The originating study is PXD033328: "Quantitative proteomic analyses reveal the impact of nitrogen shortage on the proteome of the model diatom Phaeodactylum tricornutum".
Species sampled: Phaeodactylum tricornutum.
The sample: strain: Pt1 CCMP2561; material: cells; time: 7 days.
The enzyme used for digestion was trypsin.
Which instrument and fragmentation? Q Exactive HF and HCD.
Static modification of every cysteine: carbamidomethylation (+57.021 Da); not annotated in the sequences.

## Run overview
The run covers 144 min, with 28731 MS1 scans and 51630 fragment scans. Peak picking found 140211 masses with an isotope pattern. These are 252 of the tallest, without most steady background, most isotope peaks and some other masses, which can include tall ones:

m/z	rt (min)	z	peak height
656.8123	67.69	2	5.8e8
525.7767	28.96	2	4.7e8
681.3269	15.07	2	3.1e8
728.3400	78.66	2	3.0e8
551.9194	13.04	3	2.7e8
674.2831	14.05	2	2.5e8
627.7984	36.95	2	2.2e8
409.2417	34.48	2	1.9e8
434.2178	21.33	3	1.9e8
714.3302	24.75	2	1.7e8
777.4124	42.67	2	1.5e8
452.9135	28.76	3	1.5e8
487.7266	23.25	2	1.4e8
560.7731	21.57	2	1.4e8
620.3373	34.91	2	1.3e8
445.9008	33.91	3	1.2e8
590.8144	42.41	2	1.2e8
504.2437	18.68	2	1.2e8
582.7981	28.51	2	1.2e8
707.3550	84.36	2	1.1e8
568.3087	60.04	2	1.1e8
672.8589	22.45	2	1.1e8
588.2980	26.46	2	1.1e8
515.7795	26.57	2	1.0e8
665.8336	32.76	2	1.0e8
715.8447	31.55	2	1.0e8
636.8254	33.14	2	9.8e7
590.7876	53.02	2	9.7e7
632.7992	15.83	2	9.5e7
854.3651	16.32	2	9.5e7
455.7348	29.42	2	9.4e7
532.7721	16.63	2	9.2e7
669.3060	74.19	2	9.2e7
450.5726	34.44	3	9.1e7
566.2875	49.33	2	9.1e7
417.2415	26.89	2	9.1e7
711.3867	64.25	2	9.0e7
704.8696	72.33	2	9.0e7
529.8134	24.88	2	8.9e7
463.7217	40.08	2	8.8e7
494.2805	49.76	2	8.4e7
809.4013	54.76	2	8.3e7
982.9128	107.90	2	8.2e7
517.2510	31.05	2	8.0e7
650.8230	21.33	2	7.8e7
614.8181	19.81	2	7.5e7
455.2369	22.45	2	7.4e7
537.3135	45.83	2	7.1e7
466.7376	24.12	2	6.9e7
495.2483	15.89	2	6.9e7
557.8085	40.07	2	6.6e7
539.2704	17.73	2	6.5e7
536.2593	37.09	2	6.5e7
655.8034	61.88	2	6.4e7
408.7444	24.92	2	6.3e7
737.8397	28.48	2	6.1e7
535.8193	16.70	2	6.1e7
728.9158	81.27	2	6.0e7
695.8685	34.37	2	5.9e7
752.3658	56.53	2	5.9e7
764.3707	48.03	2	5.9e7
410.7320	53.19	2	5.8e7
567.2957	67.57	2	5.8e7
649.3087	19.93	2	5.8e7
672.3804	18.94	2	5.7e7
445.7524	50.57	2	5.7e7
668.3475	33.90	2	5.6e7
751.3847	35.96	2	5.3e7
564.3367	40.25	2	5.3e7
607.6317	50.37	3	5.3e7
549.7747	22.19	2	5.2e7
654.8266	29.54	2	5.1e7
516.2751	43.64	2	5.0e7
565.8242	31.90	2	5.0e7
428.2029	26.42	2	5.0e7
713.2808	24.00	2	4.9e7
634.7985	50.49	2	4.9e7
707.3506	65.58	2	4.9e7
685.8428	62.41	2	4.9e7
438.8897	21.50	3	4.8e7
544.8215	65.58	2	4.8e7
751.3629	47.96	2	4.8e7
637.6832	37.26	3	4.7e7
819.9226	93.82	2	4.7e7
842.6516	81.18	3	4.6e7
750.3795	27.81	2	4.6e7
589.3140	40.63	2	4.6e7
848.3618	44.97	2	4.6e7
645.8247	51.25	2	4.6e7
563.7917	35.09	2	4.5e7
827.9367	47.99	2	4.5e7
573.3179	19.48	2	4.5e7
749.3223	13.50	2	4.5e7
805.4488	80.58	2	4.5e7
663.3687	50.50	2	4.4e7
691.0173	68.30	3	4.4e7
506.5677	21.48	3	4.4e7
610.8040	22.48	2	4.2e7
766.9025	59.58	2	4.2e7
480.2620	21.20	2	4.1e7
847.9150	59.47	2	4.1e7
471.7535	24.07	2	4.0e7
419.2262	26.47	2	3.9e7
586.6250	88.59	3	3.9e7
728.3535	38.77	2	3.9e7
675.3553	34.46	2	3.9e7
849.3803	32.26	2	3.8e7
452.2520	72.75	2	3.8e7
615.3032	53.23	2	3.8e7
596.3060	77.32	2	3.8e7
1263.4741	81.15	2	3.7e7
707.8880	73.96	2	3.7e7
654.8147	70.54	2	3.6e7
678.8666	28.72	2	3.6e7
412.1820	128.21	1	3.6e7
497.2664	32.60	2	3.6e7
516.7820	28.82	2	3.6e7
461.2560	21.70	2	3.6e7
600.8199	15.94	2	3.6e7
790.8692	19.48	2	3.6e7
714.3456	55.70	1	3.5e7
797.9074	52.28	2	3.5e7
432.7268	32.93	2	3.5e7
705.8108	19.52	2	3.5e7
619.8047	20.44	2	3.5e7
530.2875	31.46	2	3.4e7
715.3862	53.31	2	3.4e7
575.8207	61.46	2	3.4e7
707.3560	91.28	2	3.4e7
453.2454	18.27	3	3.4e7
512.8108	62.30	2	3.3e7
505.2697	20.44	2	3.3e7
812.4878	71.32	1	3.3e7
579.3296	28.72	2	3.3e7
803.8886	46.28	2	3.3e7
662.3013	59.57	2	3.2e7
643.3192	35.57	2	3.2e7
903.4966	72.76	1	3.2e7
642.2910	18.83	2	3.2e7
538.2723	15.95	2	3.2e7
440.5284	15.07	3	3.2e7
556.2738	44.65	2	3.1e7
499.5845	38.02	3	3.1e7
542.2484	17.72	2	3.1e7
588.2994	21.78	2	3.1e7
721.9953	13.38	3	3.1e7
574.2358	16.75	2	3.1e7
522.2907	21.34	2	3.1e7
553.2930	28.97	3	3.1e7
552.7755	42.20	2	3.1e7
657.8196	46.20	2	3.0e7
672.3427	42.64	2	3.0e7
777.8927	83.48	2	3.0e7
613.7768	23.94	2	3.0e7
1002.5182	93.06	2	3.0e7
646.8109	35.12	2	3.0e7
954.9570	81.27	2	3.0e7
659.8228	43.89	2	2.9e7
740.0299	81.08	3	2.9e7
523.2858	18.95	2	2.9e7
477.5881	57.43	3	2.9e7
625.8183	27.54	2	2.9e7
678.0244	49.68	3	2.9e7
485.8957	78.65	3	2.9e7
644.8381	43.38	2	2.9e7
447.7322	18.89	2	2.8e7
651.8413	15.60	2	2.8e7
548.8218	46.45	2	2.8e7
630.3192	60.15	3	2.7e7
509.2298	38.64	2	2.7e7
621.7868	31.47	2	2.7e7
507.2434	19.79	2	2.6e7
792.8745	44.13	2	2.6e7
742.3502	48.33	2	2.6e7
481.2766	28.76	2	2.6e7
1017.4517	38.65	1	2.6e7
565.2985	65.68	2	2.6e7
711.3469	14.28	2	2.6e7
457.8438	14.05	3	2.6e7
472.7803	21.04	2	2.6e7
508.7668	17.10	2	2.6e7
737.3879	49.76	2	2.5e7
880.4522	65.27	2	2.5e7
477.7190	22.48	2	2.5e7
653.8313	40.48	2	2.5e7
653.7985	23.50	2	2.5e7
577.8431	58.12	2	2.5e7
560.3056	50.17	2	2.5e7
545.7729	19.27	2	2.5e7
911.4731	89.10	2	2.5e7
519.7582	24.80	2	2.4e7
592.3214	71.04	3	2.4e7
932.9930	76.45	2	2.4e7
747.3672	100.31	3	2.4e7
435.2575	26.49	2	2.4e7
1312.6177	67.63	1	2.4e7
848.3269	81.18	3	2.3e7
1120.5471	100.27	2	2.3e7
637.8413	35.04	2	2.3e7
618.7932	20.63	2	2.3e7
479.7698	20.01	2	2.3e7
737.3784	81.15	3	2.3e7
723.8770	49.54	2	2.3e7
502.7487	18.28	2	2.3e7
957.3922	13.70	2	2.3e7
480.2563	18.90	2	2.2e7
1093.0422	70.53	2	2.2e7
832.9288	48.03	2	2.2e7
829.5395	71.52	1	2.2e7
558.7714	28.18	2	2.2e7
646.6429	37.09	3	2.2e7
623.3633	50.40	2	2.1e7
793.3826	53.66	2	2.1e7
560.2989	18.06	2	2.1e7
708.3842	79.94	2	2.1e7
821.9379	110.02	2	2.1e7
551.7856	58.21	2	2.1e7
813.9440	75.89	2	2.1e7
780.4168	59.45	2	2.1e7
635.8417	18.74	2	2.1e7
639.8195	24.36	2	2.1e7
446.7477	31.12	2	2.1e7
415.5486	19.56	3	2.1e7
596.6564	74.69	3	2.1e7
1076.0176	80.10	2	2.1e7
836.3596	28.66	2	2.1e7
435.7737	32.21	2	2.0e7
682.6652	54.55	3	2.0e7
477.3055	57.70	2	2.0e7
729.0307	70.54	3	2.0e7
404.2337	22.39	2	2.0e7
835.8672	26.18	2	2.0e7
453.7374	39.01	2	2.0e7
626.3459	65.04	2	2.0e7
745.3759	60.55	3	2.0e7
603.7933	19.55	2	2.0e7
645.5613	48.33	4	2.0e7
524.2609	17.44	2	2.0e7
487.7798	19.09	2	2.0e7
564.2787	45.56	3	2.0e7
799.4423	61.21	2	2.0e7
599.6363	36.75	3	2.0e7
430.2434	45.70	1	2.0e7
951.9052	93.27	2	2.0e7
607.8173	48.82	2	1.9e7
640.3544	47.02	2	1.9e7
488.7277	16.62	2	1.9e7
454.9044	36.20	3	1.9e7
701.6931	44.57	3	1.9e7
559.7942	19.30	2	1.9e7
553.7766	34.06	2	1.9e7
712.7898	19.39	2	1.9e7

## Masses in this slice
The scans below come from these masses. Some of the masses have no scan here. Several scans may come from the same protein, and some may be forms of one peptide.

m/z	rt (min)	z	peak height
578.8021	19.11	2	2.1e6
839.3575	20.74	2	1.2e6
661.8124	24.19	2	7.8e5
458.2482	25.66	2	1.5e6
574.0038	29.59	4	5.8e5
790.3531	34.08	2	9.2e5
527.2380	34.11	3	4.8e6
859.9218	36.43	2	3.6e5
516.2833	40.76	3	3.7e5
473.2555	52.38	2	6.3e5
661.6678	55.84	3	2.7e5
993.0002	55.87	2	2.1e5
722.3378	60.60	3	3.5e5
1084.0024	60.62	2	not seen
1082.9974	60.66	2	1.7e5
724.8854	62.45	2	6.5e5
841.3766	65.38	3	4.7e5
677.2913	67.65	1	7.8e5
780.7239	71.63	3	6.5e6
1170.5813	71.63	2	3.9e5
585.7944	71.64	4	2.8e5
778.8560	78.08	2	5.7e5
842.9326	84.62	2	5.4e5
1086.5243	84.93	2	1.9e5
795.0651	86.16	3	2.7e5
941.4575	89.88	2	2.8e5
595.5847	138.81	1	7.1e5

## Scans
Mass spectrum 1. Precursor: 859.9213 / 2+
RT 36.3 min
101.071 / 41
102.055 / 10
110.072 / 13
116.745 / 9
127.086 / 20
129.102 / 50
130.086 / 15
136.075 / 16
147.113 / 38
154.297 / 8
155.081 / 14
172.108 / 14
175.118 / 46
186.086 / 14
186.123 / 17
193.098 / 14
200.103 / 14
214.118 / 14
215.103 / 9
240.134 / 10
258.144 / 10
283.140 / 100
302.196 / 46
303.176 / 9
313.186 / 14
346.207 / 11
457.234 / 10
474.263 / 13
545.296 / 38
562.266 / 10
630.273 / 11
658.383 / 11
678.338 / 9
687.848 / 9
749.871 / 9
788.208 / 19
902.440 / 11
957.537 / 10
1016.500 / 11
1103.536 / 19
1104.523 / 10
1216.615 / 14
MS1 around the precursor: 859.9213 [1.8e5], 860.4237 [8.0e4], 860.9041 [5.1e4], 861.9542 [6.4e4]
Marked peaks: 101.071 (Imm-Q), 102.055 (Imm-E), 129.102 (y1-H2O), 130.086 (y1-NH3), 136.075 (Imm-Y), 147.113 (y1), 193.098 (a2), 258.144 (y2-NH3), 283.140 (int. PGQ), 313.186 (int. LAQ), 346.207 (y3), 457.234 (y4-NH3), 474.263 (y4), 545.296 (y5), 658.383 (y6), 749.871 (y14²⁺), 902.440 (y8), 1016.500 (y9), 1103.536 (y10), 1216.615 (y11)
Assignment: GYPGQLSNDELAQAQK [almost certain, 99%]

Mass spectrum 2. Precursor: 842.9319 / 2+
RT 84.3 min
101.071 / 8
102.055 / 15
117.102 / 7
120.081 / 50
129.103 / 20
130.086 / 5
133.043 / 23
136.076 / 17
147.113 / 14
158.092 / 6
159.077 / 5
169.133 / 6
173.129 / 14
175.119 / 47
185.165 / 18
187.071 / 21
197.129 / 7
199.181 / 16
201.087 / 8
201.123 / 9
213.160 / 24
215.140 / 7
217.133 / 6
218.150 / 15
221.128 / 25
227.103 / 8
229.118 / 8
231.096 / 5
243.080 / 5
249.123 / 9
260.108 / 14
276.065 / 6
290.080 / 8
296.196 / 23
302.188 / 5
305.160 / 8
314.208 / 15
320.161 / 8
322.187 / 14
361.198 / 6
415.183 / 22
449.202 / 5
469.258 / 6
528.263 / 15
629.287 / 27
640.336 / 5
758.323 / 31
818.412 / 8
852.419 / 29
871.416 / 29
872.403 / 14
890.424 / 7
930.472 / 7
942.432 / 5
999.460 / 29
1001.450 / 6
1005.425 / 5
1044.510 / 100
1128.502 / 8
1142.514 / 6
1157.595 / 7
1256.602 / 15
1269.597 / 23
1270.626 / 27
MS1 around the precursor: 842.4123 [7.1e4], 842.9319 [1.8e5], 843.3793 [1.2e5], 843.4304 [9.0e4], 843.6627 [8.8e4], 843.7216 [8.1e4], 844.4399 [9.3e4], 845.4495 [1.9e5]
Marked peaks: 102.055 (Imm-E), 133.043 (Imm-C(cam)), 158.092 (y1-NH3), 159.077 (a2), 175.119 (y1), 187.071 (b2), 415.183 (b4), 528.263 (b5), 818.412 (y7), 1044.510 (y9), 1157.595 (y10)
Assignment: GEIDLIPEVCSPSLR [highly likely, 90%]

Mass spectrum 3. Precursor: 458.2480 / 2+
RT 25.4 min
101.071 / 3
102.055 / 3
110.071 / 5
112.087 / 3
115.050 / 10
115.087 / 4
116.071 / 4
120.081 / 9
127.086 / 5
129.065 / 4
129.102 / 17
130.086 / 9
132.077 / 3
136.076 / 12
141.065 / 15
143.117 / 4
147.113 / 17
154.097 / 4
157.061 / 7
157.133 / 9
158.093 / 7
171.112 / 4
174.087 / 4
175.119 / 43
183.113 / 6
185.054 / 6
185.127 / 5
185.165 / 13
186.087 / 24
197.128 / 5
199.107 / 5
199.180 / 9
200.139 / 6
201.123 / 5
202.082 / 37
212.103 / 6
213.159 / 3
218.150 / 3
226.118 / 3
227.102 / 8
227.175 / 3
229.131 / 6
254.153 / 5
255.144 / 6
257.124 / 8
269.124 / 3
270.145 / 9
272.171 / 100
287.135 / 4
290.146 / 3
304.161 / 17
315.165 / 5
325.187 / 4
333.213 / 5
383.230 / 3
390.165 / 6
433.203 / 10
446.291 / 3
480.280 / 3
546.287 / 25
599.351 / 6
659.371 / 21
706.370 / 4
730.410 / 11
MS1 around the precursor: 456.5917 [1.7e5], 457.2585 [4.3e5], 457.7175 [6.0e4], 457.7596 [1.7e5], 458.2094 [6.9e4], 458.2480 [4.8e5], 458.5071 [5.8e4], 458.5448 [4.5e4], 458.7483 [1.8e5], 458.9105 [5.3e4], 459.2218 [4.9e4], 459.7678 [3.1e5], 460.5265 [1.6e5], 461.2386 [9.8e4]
Marked peaks: 102.055 (Imm-E), 112.087 (Imm-R-NH3), 115.050 (b2), 158.093 (a3), 175.119 (y1), 186.087 (b3), 257.124 (b4), 287.135 (y2-NH3), 304.161 (y2), 433.203 (y3), 546.287 (y4), 659.371 (y5), 730.410 (y6)
Assignment: GGAALLEER [almost certain, 99%]

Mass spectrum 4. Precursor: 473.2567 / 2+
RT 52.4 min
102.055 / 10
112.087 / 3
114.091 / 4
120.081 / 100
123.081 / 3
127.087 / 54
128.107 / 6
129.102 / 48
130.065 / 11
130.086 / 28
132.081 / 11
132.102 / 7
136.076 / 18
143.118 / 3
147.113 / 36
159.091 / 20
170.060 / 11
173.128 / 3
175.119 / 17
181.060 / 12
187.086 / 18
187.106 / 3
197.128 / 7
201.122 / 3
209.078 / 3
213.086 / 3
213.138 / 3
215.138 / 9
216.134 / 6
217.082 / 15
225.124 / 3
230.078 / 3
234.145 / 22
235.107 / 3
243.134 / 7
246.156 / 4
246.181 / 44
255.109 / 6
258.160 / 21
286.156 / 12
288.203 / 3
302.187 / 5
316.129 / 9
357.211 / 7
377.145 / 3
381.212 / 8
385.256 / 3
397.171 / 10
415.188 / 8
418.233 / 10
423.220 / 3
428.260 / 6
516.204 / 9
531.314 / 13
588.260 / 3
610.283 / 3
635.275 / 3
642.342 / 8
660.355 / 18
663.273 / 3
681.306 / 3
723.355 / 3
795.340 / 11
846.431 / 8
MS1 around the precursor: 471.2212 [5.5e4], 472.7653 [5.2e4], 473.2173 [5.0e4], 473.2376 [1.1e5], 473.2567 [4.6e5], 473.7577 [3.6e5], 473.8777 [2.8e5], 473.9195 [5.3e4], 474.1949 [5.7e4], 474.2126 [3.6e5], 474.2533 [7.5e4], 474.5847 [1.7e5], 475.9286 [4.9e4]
Marked peaks: 102.055 (Imm-E), 129.102 (y1-H2O), 130.086 (y1-NH3), 147.113 (y1), 159.091 (Imm-W), 246.181 (y2), 258.160 (a2), 286.156 (b2), 418.233 (y4), 531.314 (y5), 642.342 (y6-H2O), 660.355 (y6), 846.431 (y7)
Assignment: VWELGDVK [almost certain, 99%]
Another precursor seems to contribute: DEDRFFNDFSK [z=3] - 234.145 (y2), 381.212 (y3), 516.204 (b4), 610.283 (y5), 663.273 (b5)

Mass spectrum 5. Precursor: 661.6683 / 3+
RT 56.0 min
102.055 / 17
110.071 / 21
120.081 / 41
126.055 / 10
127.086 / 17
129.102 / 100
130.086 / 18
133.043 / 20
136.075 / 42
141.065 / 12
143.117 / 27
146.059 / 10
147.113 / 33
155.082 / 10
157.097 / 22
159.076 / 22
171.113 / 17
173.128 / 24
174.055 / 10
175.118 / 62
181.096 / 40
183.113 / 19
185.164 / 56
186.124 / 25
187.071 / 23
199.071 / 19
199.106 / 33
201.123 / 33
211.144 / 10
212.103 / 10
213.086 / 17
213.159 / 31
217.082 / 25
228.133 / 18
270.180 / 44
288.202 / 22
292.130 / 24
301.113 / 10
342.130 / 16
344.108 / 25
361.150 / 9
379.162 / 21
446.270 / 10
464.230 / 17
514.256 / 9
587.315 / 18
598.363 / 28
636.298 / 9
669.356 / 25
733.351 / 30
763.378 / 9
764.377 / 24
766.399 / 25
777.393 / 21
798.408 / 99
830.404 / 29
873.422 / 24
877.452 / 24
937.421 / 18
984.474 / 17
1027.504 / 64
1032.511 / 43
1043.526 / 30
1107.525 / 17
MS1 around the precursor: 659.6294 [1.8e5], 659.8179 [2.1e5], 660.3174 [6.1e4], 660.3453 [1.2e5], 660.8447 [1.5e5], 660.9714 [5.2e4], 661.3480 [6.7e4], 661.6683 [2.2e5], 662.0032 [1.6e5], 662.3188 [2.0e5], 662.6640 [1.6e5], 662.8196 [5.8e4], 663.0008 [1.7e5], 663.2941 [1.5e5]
Marked peaks: 102.055 (Imm-E), 129.102 (y1-H2O), 130.086 (y1-NH3), 147.113 (y1), 159.076 (a2), 186.124 (y2-H2O), 187.071 (b2), 301.113 (b3), 464.230 (y9²⁺), 636.298 (y6), 669.356 (y7-CH4SO), 733.351 (y7), 830.404 (y8), 984.474 (y10)
Assignment: GENVVSLAVEGPPPPSTM[Oxidation]GK via the M+1 peak [highly likely, 90%]

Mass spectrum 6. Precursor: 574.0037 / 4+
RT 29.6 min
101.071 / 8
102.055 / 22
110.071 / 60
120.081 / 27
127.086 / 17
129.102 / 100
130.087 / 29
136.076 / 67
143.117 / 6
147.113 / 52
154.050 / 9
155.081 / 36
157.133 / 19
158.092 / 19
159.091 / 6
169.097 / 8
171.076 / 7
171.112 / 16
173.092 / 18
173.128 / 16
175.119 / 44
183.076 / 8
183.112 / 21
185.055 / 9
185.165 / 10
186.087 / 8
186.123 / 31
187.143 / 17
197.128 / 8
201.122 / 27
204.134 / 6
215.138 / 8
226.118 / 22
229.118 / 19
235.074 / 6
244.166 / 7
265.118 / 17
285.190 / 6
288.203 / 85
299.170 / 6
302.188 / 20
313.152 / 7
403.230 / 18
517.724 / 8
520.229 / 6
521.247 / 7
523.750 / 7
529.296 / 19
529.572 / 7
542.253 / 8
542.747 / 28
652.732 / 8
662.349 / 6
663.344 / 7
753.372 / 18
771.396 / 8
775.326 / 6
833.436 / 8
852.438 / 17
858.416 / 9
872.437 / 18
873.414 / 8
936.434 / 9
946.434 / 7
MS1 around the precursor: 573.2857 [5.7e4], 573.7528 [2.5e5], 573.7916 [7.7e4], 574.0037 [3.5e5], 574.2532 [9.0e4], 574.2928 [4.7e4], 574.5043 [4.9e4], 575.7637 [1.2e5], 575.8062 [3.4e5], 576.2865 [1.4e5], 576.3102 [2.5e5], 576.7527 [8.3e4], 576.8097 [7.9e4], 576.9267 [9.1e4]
Marked peaks: 102.055 (a1), 110.071 (Imm-H), 129.102 (y1-H2O), 130.087 (y1-NH3), 136.076 (Imm-Y), 147.113 (y1), 173.092 (a2), 183.076 (b2-H2O), 523.750 (y9²⁺)
Assignment: EALDDYHCEIHSM[Oxidation]VVESNK via the M+1 peak [about even, 55%]

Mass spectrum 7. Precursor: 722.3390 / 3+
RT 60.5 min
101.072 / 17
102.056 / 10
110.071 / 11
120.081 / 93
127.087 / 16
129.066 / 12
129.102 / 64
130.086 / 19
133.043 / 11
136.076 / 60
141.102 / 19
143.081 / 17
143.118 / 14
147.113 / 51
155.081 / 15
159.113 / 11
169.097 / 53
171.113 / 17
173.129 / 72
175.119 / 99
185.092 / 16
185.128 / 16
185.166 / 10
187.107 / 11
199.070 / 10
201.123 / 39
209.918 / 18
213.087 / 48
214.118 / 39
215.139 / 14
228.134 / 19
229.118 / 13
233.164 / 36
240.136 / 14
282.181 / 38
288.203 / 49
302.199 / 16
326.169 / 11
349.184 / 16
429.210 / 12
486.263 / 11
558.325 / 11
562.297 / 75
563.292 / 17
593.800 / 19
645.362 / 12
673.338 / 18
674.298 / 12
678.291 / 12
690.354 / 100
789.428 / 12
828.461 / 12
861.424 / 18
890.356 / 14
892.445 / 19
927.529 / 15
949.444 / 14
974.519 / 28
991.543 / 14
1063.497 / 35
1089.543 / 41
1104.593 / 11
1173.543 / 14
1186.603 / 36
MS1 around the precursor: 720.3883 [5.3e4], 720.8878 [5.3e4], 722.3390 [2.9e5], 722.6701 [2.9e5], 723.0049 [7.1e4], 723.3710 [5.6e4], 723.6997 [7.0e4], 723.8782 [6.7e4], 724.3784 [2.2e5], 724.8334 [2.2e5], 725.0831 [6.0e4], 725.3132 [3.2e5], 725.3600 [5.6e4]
Marked peaks: 101.072 (Imm-Q), 133.043 (Imm-C(cam)), 143.081 (b2), 175.119 (y1), 214.118 (b3), 349.184 (y3), 562.297 (y6), 690.354 (y7), 789.428 (y8), 890.356 (b9), 949.444 (y9), 1063.497 (y10)
Assignment: AAALDAM[Oxidation]DDLVNCVQGGVSSR [almost certain, 99%]

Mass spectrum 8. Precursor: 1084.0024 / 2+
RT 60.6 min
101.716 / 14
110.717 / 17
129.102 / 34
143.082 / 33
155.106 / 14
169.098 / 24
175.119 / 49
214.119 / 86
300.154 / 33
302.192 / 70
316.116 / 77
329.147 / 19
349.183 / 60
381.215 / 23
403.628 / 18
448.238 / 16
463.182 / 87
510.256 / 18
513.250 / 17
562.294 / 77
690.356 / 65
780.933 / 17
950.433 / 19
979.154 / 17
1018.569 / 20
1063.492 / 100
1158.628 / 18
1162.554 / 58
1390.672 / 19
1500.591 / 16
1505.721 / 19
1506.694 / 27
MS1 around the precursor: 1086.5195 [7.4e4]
Marked peaks: 143.082 (b2), 175.119 (y1), 214.119 (b3), 300.154 (int. ALD), 349.183 (y3), 562.294 (y6), 690.356 (y7), 1063.492 (y10), 1162.554 (y11), 1390.672 (y13), 1505.721 (y14)
Assignment: AAALDAM[Oxidation]DDLVNCVQGGVSSR via the M+2 peak [almost certain, 99%]

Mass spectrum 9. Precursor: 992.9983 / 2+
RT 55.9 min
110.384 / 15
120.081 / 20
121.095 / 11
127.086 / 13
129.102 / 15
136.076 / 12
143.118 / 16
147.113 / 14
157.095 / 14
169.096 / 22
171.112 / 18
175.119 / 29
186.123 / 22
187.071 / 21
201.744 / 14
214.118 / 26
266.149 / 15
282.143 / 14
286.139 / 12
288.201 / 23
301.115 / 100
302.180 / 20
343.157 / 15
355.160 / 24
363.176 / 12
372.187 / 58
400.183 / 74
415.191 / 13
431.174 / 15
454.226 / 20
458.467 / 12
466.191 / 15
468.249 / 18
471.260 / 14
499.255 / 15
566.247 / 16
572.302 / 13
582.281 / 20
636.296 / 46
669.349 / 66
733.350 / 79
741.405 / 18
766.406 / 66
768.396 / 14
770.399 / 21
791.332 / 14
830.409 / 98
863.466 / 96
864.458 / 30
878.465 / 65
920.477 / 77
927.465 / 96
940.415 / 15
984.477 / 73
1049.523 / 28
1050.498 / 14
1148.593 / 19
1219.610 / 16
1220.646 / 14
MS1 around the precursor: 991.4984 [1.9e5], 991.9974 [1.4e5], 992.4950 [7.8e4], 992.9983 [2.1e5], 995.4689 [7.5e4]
Marked peaks: 129.102 (y1-H2O), 147.113 (y1), 186.123 (y2-H2O), 187.071 (b2), 282.143 (int. PPS), 286.139 (int. VEG), 301.115 (b3), 372.187 (a4), 400.183 (b4), 471.260 (a5), 499.255 (b5), 572.302 (y6-CH4SO), 636.296 (y6), 733.350 (y7), 766.406 (y8-CH4SO), 770.399 (b8), 830.409 (y8), 863.466 (y9-CH4SO), 920.477 (y10-CH4SO), 927.465 (y9), 984.477 (y10), 1049.523 (y11-CH4SO), 1148.593 (y12-CH4SO)
Assignment: GENVVSLAVEGPPPPSTM[Oxidation]GK via the M+3 peak [almost certain, 99%]

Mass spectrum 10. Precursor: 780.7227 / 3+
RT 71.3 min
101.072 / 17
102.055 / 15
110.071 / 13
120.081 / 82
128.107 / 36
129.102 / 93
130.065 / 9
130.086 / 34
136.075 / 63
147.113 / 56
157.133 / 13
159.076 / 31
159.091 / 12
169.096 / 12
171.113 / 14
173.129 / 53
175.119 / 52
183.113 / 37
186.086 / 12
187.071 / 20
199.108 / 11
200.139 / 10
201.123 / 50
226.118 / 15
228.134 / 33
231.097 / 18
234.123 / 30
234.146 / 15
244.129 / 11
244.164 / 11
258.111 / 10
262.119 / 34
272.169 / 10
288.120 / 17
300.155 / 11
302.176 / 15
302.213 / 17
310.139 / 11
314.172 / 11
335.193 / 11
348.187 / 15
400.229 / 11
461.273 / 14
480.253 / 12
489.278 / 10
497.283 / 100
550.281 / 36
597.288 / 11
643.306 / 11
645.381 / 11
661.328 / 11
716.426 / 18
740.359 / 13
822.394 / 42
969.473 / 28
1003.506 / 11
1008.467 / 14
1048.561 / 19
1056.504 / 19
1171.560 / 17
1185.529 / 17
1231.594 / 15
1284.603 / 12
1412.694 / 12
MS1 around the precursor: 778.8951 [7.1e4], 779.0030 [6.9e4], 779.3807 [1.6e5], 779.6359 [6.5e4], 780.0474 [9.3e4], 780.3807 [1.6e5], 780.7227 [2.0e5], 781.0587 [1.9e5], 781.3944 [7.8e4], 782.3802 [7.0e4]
Marked peaks: 101.072 (Imm-Q), 102.055 (Imm-E), 120.081 (Imm-F), 129.102 (y1-H2O), 130.086 (y1-NH3), 147.113 (y1), 173.129 (a2), 183.113 (b2-H2O), 201.123 (b2), 234.146 (y2), 288.120 (int. TEG), 300.155 (int. EGL), 302.176 (a3), 314.172 (int. DVV), 335.193 (y3), 550.281 (y6), 597.288 (b6-H2O), 661.328 (y7-NH3), 822.394 (y9), 969.473 (y10), 1003.506 (b20²⁺), 1056.504 (y11), 1185.529 (y12), 1284.603 (y13), 1412.694 (y14)
Assignment: VTEGLDVVDKVESFGSQSGATSK [almost certain, 99%]

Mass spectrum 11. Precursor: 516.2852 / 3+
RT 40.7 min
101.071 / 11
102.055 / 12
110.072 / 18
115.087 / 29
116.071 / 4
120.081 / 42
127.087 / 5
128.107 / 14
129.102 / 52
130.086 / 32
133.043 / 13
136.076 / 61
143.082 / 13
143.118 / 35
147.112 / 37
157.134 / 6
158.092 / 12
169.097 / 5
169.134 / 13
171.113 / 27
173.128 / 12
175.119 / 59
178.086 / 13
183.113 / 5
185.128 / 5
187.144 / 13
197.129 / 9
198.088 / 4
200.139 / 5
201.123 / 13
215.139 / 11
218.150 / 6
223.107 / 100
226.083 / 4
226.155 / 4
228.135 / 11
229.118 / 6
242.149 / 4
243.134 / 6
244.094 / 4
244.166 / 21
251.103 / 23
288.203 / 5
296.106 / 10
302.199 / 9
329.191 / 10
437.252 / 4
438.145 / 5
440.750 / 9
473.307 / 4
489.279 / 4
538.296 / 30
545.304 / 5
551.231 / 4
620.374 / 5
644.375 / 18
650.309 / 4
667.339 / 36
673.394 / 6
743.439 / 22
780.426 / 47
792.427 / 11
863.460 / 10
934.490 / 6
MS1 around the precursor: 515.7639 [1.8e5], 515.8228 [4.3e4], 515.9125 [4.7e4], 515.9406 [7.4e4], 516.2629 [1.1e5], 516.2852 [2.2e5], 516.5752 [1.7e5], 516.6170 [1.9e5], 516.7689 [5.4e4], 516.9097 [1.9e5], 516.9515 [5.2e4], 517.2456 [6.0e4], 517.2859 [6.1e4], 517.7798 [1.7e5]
Marked peaks: 101.071 (a1), 102.055 (Imm-E), 110.072 (Imm-H), 158.092 (y1-NH3), 175.119 (y1), 226.083 (b2-H2O), 244.094 (b2), 440.750 (y7²⁺), 489.279 (y8²⁺), 545.304 (y4), 644.375 (y5), 650.309 (b6-NH3), 667.339 (b6), 743.439 (y6)
Assignment: QDLVNPHVVIQER [almost certain, 99%]

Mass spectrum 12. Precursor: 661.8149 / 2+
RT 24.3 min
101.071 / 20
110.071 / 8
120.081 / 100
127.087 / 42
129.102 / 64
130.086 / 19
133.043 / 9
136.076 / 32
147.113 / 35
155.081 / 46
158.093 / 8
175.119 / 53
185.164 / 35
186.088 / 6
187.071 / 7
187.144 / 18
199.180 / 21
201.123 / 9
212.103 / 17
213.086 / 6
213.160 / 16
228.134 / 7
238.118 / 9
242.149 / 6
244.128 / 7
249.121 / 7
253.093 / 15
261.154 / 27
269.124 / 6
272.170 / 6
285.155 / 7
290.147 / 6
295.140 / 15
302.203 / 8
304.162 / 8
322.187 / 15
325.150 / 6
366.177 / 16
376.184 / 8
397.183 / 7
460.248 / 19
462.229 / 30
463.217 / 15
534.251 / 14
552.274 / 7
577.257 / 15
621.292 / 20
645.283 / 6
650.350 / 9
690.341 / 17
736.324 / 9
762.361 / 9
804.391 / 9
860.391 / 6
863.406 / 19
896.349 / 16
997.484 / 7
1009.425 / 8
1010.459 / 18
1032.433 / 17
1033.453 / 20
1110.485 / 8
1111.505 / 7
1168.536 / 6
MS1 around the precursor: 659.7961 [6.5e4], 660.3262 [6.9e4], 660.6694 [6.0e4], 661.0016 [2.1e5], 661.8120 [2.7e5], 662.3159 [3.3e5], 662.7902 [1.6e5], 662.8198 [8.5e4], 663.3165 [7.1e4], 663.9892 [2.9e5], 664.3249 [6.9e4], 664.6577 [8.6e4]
Marked peaks: 120.081 (Imm-F), 127.087 (a2), 129.102 (y1-H2O), 130.086 (y1-NH3), 147.113 (y1), 155.081 (b2), 212.103 (b3), 244.128 (y2-NH3), 261.154 (y2), 295.140 (b4-H2O), 376.184 (y3), 463.217 (y4), 534.251 (y5), 645.283 (y6-H2O), 762.361 (y7), 863.406 (y8), 1010.459 (y9), 1111.505 (y10), 1168.536 (y11)
Assignment: GPGTFTVEASDNK [almost certain, 99%]

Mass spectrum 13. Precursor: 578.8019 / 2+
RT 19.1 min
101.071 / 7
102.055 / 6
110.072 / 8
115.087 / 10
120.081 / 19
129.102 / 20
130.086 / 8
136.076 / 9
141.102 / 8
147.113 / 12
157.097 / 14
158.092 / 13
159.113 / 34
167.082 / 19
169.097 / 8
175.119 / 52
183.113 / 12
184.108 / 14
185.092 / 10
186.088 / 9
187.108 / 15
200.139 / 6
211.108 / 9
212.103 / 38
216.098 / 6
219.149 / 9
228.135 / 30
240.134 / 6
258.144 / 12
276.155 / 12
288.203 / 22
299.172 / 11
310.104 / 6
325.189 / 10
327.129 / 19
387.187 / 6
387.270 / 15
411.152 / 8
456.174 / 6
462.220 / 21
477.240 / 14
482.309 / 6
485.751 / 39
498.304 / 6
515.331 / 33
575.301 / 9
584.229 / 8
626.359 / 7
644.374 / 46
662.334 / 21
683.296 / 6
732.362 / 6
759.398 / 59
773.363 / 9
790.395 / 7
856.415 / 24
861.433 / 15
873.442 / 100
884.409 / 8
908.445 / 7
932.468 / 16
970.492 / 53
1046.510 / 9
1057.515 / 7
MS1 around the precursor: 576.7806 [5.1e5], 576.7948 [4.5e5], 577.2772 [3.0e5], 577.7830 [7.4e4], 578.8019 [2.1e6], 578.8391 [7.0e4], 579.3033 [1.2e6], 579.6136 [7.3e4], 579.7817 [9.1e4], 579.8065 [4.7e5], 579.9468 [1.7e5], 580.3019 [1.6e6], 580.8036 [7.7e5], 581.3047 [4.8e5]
Marked peaks: 101.071 (Imm-Q), 102.055 (Imm-E), 157.097 (int. SP-CO), 158.092 (y1-NH3), 159.113 (a2), 167.082 (int. SP-H2O), 169.097 (b2-H2O), 175.119 (y1), 184.108 (int. PN-CO), 185.092 (int. SP), 187.108 (b2), 200.139 (int. QV-CO), 212.103 (int. PN), 228.135 (int. QV), 288.203 (y2), 327.129 (int. PND), 387.270 (y3), 456.174 (int. PNDE), 477.240 (y8-NH3²⁺), 485.751 (y8²⁺), 498.304 (y4-NH3), 515.331 (y4), 584.229 (int. PNDEQ), 626.359 (y5-H2O), 644.374 (y5), 683.296 (int. PNDEQV), 759.398 (y6), 856.415 (y7-NH3), 873.442 (y7), 970.492 (y8)
Assignment: VSPNDEQVIR [almost certain, 99%]

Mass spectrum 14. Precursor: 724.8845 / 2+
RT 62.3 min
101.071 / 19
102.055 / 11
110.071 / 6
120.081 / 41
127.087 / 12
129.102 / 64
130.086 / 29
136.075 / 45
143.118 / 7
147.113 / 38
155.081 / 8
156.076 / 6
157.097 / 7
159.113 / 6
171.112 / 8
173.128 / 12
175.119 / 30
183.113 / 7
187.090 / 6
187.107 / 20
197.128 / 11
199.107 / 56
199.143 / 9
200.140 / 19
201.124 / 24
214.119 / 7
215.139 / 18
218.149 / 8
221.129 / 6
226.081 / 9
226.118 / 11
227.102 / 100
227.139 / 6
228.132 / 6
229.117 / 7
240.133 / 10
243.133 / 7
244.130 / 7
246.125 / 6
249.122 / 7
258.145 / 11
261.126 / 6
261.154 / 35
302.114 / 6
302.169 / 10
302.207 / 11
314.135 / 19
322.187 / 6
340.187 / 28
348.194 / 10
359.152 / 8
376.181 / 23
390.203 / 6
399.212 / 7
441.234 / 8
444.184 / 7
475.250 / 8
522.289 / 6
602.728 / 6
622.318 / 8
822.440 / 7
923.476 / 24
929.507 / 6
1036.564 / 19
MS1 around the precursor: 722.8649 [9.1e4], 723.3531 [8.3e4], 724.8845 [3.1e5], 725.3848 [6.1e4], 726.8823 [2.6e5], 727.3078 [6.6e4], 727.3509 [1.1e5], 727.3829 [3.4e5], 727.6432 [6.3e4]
Marked peaks: 102.055 (Imm-E), 120.081 (Imm-F), 129.102 (y1-H2O), 130.086 (y1-NH3), 147.113 (y1), 159.113 (a2), 187.107 (b2), 244.130 (y2-NH3), 261.154 (y2), 302.169 (int. TVT), 314.135 (int. SPE), 340.187 (int. PEI), 348.194 (int. VTF), 359.152 (y3-NH3), 376.181 (y3), 441.234 (int. PEIT), 475.250 (y4), 622.318 (y5), 822.440 (y7), 923.476 (y8), 1036.564 (y9)
Assignment: VSPEITVTFVDNK [almost certain, 99%]

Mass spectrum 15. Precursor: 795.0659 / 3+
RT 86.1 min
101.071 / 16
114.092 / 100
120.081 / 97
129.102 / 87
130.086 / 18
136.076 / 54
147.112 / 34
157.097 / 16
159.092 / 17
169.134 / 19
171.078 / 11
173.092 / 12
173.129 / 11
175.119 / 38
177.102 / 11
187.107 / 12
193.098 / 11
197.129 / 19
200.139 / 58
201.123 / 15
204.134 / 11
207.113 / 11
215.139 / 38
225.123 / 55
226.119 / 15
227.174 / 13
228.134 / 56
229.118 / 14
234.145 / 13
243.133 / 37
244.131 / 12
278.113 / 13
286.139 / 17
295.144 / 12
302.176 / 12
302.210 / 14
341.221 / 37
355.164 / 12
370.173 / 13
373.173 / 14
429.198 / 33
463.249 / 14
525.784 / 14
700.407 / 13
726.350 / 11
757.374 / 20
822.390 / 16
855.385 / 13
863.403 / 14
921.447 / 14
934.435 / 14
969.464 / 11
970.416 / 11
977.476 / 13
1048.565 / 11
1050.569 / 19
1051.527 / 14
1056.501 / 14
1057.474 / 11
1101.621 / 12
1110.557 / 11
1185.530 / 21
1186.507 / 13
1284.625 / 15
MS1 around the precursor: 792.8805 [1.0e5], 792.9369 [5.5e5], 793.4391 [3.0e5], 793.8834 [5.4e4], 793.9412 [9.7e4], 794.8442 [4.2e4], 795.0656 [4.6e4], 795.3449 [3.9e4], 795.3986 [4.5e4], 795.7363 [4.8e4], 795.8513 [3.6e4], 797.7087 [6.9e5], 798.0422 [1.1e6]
Relative to scan 10, this peptide measures about 43.03 Da heavier. Recurring here: that scan's y1, y2, y9, y10, y11, y12 and y13.
Marked peaks: 101.071 (Imm-Q), 120.081 (Imm-F), 129.102 (y1-H2O), 130.086 (y1-NH3), 147.112 (y1), 159.092 (y3-H2O²⁺), 226.119 (b2-H2O), 234.145 (y2), 244.131 (b2), 286.139 (int. GLD), 355.164 (b3-H2O), 373.173 (b3), 429.198 (int. DVVD), 463.249 (y5), 757.374 (b7), 822.390 (y9), 969.464 (y10), 977.476 (y19²⁺), 1056.501 (y11), 1185.530 (y12), 1284.625 (y13)
Assignment: [Carbamyl]-VTEGLDVVDKVESFGSQSGATSK [highly likely, 90%]

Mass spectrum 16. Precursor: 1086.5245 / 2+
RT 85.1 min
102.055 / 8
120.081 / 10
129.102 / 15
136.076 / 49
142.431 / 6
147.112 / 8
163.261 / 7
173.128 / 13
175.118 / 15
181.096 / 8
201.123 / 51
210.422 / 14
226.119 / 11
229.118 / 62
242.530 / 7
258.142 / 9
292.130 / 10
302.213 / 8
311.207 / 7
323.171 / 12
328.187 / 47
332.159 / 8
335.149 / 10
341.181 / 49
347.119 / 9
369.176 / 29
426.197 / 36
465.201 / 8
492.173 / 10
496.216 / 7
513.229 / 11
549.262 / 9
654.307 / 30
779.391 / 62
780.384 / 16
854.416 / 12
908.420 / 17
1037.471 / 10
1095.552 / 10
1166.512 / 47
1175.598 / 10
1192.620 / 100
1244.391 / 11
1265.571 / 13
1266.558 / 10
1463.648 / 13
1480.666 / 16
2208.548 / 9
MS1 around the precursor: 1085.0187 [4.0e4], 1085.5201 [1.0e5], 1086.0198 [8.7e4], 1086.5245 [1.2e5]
Marked peaks: 102.055 (Imm-E), 136.076 (Imm-Y), 175.118 (y1), 201.123 (a2), 229.118 (b2), 328.187 (b3), 332.159 (int. PYA), 335.149 (y2), 779.391 (y6), 908.420 (y7), 1037.471 (y8), 1166.512 (y9), 1265.571 (y10), 1463.648 (y12-NH3), 1480.666 (y12)
Assignment: DIVYSLNTVEEEPYAICR via the M+1 peak [almost certain, 99%]

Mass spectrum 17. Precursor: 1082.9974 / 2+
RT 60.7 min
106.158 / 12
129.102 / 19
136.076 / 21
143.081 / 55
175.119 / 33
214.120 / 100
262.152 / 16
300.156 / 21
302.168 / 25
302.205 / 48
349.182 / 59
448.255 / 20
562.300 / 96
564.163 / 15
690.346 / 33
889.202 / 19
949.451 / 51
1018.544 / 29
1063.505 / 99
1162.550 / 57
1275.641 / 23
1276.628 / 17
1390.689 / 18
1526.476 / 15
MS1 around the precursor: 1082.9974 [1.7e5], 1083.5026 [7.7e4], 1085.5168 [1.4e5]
The same neutral mass as scan 7, in a different charge state and at about the same time. Recurring here: that scan's b2, b3, y1, y3, y6, y7, y9 and y10.
Marked peaks: 143.081 (b2), 175.119 (y1), 214.120 (b3), 262.152 (y2), 300.156 (int. ALD), 349.182 (y3), 448.255 (y4), 562.300 (y6), 690.346 (y7), 949.451 (y9), 1063.505 (y10), 1162.550 (y11), 1275.641 (y12), 1390.689 (y13)
Assignment: AAALDAM[Oxidation]DDLVNCVQGGVSSR [almost certain, 99%]

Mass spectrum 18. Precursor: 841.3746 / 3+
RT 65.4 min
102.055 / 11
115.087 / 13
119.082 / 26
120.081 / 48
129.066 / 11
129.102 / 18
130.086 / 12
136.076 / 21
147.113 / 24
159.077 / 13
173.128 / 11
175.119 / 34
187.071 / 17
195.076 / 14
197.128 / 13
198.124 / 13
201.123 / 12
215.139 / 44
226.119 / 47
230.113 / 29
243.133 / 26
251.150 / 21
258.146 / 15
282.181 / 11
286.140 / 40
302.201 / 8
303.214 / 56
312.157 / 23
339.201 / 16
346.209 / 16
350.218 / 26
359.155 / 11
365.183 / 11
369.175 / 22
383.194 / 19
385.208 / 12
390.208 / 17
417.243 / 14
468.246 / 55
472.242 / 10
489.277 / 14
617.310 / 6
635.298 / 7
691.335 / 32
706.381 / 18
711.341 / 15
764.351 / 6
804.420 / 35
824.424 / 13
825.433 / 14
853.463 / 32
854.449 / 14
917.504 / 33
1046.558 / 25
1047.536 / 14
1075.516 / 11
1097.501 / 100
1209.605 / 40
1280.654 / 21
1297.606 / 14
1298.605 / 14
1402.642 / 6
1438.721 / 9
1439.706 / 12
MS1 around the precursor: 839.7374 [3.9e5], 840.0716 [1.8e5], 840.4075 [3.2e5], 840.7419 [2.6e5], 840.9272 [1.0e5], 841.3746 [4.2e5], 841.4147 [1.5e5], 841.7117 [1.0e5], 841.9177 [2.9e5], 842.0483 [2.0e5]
Marked peaks: 102.055 (Imm-E), 120.081 (Imm-F), 129.102 (y1-H2O), 130.086 (y1-NH3), 147.113 (y1), 251.150 (b2), 258.146 (y2-NH3), 346.209 (y3), 350.218 (b3), 417.243 (y4), 706.381 (b6), 764.351 (y7), 853.463 (b7)
Assignment: IHVIENFISDDECDAM[Oxidation]EAAAQK [highly likely, 90%]
Another precursor seems to contribute: EISAAYEILSDADKR [z=2] - 175.119 (y1), 243.133 (b2), 303.214 (y2), 472.242 (b5), 489.277 (y4), 691.335 (y6), 804.420 (y7), 917.504 (y8), 1209.605 (y10), 1280.654 (y11), 1438.721 (y13)

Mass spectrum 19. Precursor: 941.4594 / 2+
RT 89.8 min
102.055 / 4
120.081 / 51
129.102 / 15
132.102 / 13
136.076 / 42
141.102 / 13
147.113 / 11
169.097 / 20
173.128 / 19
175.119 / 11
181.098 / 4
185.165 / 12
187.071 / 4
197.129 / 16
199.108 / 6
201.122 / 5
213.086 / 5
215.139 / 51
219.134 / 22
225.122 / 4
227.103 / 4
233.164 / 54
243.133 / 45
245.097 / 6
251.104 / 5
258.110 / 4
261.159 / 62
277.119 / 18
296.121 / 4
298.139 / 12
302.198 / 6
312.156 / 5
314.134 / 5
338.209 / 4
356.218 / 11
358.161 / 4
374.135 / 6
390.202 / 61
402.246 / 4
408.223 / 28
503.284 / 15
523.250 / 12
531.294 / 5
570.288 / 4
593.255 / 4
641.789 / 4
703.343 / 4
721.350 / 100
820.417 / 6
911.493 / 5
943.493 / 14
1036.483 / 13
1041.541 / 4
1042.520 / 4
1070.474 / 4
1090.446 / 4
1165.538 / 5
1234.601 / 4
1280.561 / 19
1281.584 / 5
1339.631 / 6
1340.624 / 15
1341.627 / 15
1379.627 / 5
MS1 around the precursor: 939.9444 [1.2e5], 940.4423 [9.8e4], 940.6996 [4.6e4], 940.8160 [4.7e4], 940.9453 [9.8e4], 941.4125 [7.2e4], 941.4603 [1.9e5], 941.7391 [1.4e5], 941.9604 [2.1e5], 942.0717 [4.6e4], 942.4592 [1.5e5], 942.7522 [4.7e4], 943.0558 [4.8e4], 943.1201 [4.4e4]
Marked peaks: 102.055 (Imm-E), 120.081 (Imm-F), 129.102 (y1-H2O), 147.113 (y1), 181.098 (int. PT-H2O), 197.129 (int. VP), 199.108 (int. PT), 215.139 (int. EL-CO), 225.122 (int. EL-H2O), 233.164 (a2), 243.133 (int. EL), 261.159 (b2), 277.119 (int. FE), 296.121 (int. PTD-H2O), 314.134 (int. PTD), 390.202 (b3), 408.223 (y4), 503.284 (b4), 523.250 (y5), 703.343 (y7-H2O), 721.350 (y7), 820.417 (y8), 1036.483 (y10), 1165.538 (y11), 1280.561 (y12), 1379.627 (y13)
Assignment: LFELVDESEVPTDFGGK [almost certain, 99%]

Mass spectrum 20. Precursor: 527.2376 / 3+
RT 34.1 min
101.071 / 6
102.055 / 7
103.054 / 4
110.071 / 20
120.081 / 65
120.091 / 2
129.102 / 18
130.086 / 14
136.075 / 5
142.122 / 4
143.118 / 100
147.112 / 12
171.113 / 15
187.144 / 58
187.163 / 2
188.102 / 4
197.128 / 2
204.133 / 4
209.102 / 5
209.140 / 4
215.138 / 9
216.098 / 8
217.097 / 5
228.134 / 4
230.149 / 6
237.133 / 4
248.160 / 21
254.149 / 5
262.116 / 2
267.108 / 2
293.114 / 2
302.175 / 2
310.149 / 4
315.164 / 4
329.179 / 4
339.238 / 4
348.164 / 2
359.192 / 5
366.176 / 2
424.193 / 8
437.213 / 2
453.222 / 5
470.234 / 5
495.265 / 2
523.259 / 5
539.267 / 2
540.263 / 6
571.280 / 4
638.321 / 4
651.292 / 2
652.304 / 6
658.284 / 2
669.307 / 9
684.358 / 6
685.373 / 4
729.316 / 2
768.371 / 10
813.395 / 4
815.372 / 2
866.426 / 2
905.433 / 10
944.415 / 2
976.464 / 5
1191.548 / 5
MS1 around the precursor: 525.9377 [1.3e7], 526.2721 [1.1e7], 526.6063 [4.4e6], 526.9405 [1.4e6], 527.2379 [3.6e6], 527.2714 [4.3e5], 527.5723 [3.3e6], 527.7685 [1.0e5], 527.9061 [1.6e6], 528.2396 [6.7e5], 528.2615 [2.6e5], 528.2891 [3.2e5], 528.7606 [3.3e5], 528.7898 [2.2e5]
Marked peaks: 102.055 (Imm-E), 110.071 (Imm-H), 120.081 (Imm-F), 129.102 (y1-H2O), 130.086 (y1-NH3), 147.112 (y1), 204.133 (y2), 262.116 (b2), 315.164 (y3-H2O), 470.234 (y4), 571.280 (y5), 651.292 (y11-NH3²⁺), 684.358 (y6), 813.395 (y7)
Assignment: FNDENFELTHEGK [almost certain, 99%]
Another precursor seems to contribute: GITINTAHVEYETK [z=3] - 171.113 (b2), 248.160 (y2), 540.263 (y4), 669.307 (y5), 768.371 (y6), 905.433 (y7), 976.464 (y8)

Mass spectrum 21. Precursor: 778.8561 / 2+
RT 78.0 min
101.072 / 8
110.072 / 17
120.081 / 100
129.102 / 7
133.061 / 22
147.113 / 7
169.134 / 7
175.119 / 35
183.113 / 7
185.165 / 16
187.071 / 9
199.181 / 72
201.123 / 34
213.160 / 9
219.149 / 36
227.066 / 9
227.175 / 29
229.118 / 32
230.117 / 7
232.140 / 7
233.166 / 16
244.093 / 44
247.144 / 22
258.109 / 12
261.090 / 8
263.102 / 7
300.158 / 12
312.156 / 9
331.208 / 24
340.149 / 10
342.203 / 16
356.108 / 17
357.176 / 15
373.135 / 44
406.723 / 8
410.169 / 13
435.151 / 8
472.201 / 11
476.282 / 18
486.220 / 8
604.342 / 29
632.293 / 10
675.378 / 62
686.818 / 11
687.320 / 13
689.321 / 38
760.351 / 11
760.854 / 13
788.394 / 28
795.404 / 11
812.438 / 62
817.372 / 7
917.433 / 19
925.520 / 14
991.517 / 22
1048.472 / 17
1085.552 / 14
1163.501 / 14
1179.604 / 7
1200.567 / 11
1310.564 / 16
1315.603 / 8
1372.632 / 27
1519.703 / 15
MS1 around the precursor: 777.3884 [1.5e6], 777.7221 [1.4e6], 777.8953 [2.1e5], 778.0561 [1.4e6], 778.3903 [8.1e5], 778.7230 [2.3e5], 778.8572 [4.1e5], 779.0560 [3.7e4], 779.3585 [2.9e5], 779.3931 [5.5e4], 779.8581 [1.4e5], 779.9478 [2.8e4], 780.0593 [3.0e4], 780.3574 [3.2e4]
Marked peaks: 120.081 (Imm-F), 175.119 (y1), 219.149 (a2), 232.140 (y2), 244.093 (int. GGE), 247.144 (b2), 331.208 (y3), 410.169 (int. FFD), 632.293 (y6), 689.321 (y7), 788.394 (y8), 917.433 (y9), 1048.472 (y10), 1163.501 (y11), 1310.564 (y12)
Assignment: VFFDMEVGGEDVGR [almost certain, 99%]

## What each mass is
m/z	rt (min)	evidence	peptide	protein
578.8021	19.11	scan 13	VSPNDEQVIR	Uncharacterized protein (A0A8J9RY30)
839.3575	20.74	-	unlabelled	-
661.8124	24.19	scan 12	GPGTFTVEASDNK	CRAL-TRIO domain-containing protein (B7G089)
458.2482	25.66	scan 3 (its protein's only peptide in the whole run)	GGAALLEER	Sm protein B (A0A8J9TGD6) (rests on one peptide)
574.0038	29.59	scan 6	EALDDYHCEIHSM[Oxidation]VVESNK via the M+1 peak (uncertain)	Ester cyclase (B7G1I9), if the peptide is right
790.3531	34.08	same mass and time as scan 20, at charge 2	FNDENFELTHEGK	Peptidyl-prolyl cis-trans isomerase (B7FX39)
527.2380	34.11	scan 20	FNDENFELTHEGK	Peptidyl-prolyl cis-trans isomerase (B7FX39)
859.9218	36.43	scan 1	GYPGQLSNDELAQAQK	CRAL-TRIO domain-containing protein (B7G089)
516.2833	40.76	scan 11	QDLVNPHVVIQER	CRAL-TRIO domain-containing protein (B7G089)
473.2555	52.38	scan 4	VWELGDVK	Ester cyclase (B7G1I9)
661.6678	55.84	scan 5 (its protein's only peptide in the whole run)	GENVVSLAVEGPPPPSTM[Oxidation]GK via the M+1 peak	Sm protein B (A0A8J9TGD6) (rests on one peptide)
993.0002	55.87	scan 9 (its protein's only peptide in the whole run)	GENVVSLAVEGPPPPSTM[Oxidation]GK via the M+3 peak	Sm protein B (A0A8J9TGD6) (rests on one peptide)
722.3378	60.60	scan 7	AAALDAM[Oxidation]DDLVNCVQGGVSSR	Uncharacterized protein (A0A8J9RY30)
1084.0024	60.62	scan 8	AAALDAM[Oxidation]DDLVNCVQGGVSSR via the M+2 peak	Uncharacterized protein (A0A8J9RY30)
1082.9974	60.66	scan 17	AAALDAM[Oxidation]DDLVNCVQGGVSSR	Uncharacterized protein (A0A8J9RY30)
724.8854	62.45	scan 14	VSPEITVTFVDNK	Uncharacterized protein (A0A8J9RY30)
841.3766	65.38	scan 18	IHVIENFISDDECDAM[Oxidation]EAAAQK	Uncharacterized protein (A0A8J9RY30)
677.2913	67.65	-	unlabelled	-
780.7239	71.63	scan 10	VTEGLDVVDKVESFGSQSGATSK	Peptidyl-prolyl cis-trans isomerase (B7FX39)
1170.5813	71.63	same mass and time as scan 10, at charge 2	VTEGLDVVDKVESFGSQSGATSK	Peptidyl-prolyl cis-trans isomerase (B7FX39)
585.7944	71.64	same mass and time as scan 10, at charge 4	VTEGLDVVDKVESFGSQSGATSK	Peptidyl-prolyl cis-trans isomerase (B7FX39)
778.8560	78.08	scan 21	VFFDMEVGGEDVGR	Peptidyl-prolyl cis-trans isomerase (B7FX39)
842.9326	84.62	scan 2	GEIDLIPEVCSPSLR	Ester cyclase (B7G1I9)
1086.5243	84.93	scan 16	DIVYSLNTVEEEPYAICR via the M+1 peak	CRAL-TRIO domain-containing protein (B7G089)
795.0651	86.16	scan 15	[Carbamyl]-VTEGLDVVDKVESFGSQSGATSK	Peptidyl-prolyl cis-trans isomerase (B7FX39)
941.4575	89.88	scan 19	LFELVDESEVPTDFGGK	CRAL-TRIO domain-containing protein (B7G089)
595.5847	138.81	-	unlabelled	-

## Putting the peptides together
- Scans 1, 11, 12, 16 and 19: 5 peptides of CRAL-TRIO domain-containing protein (PHATRDRAFT_46157, B7G089). These scans cover residues 147-175, 189-206, 403-419 and 529-541 of its 565 residues.
- Scans 2 and 4: 2 peptides of Ester cyclase (PHATRDRAFT_36501, B7G1I9). These scans cover residues 152-166 and 251-258 of its 284 residues. Scan 6 may belong here too.
- Scans 3, 5 and 9: 2 peptides of Sm protein B (PTTT1_LOCUS53492, A0A8J9TGD6). These scans cover residues 54-62 and 75-94 of its 164 residues.
- Scans 7, 8, 13, 14, 17 and 18: 4 peptides of Uncharacterized protein (PTTT1_LOCUS21, A0A8J9RY30). These scans cover residues 99-121, 151-171 and 234-255 of its 373 residues.
- Scans 10, 15, 20 and 21: 3 peptides of Peptidyl-prolyl cis-trans isomerase (PHATRDRAFT_34933, B7FX39). These scans cover residues 6-19, 83-95 and 132-154 of its 164 residues.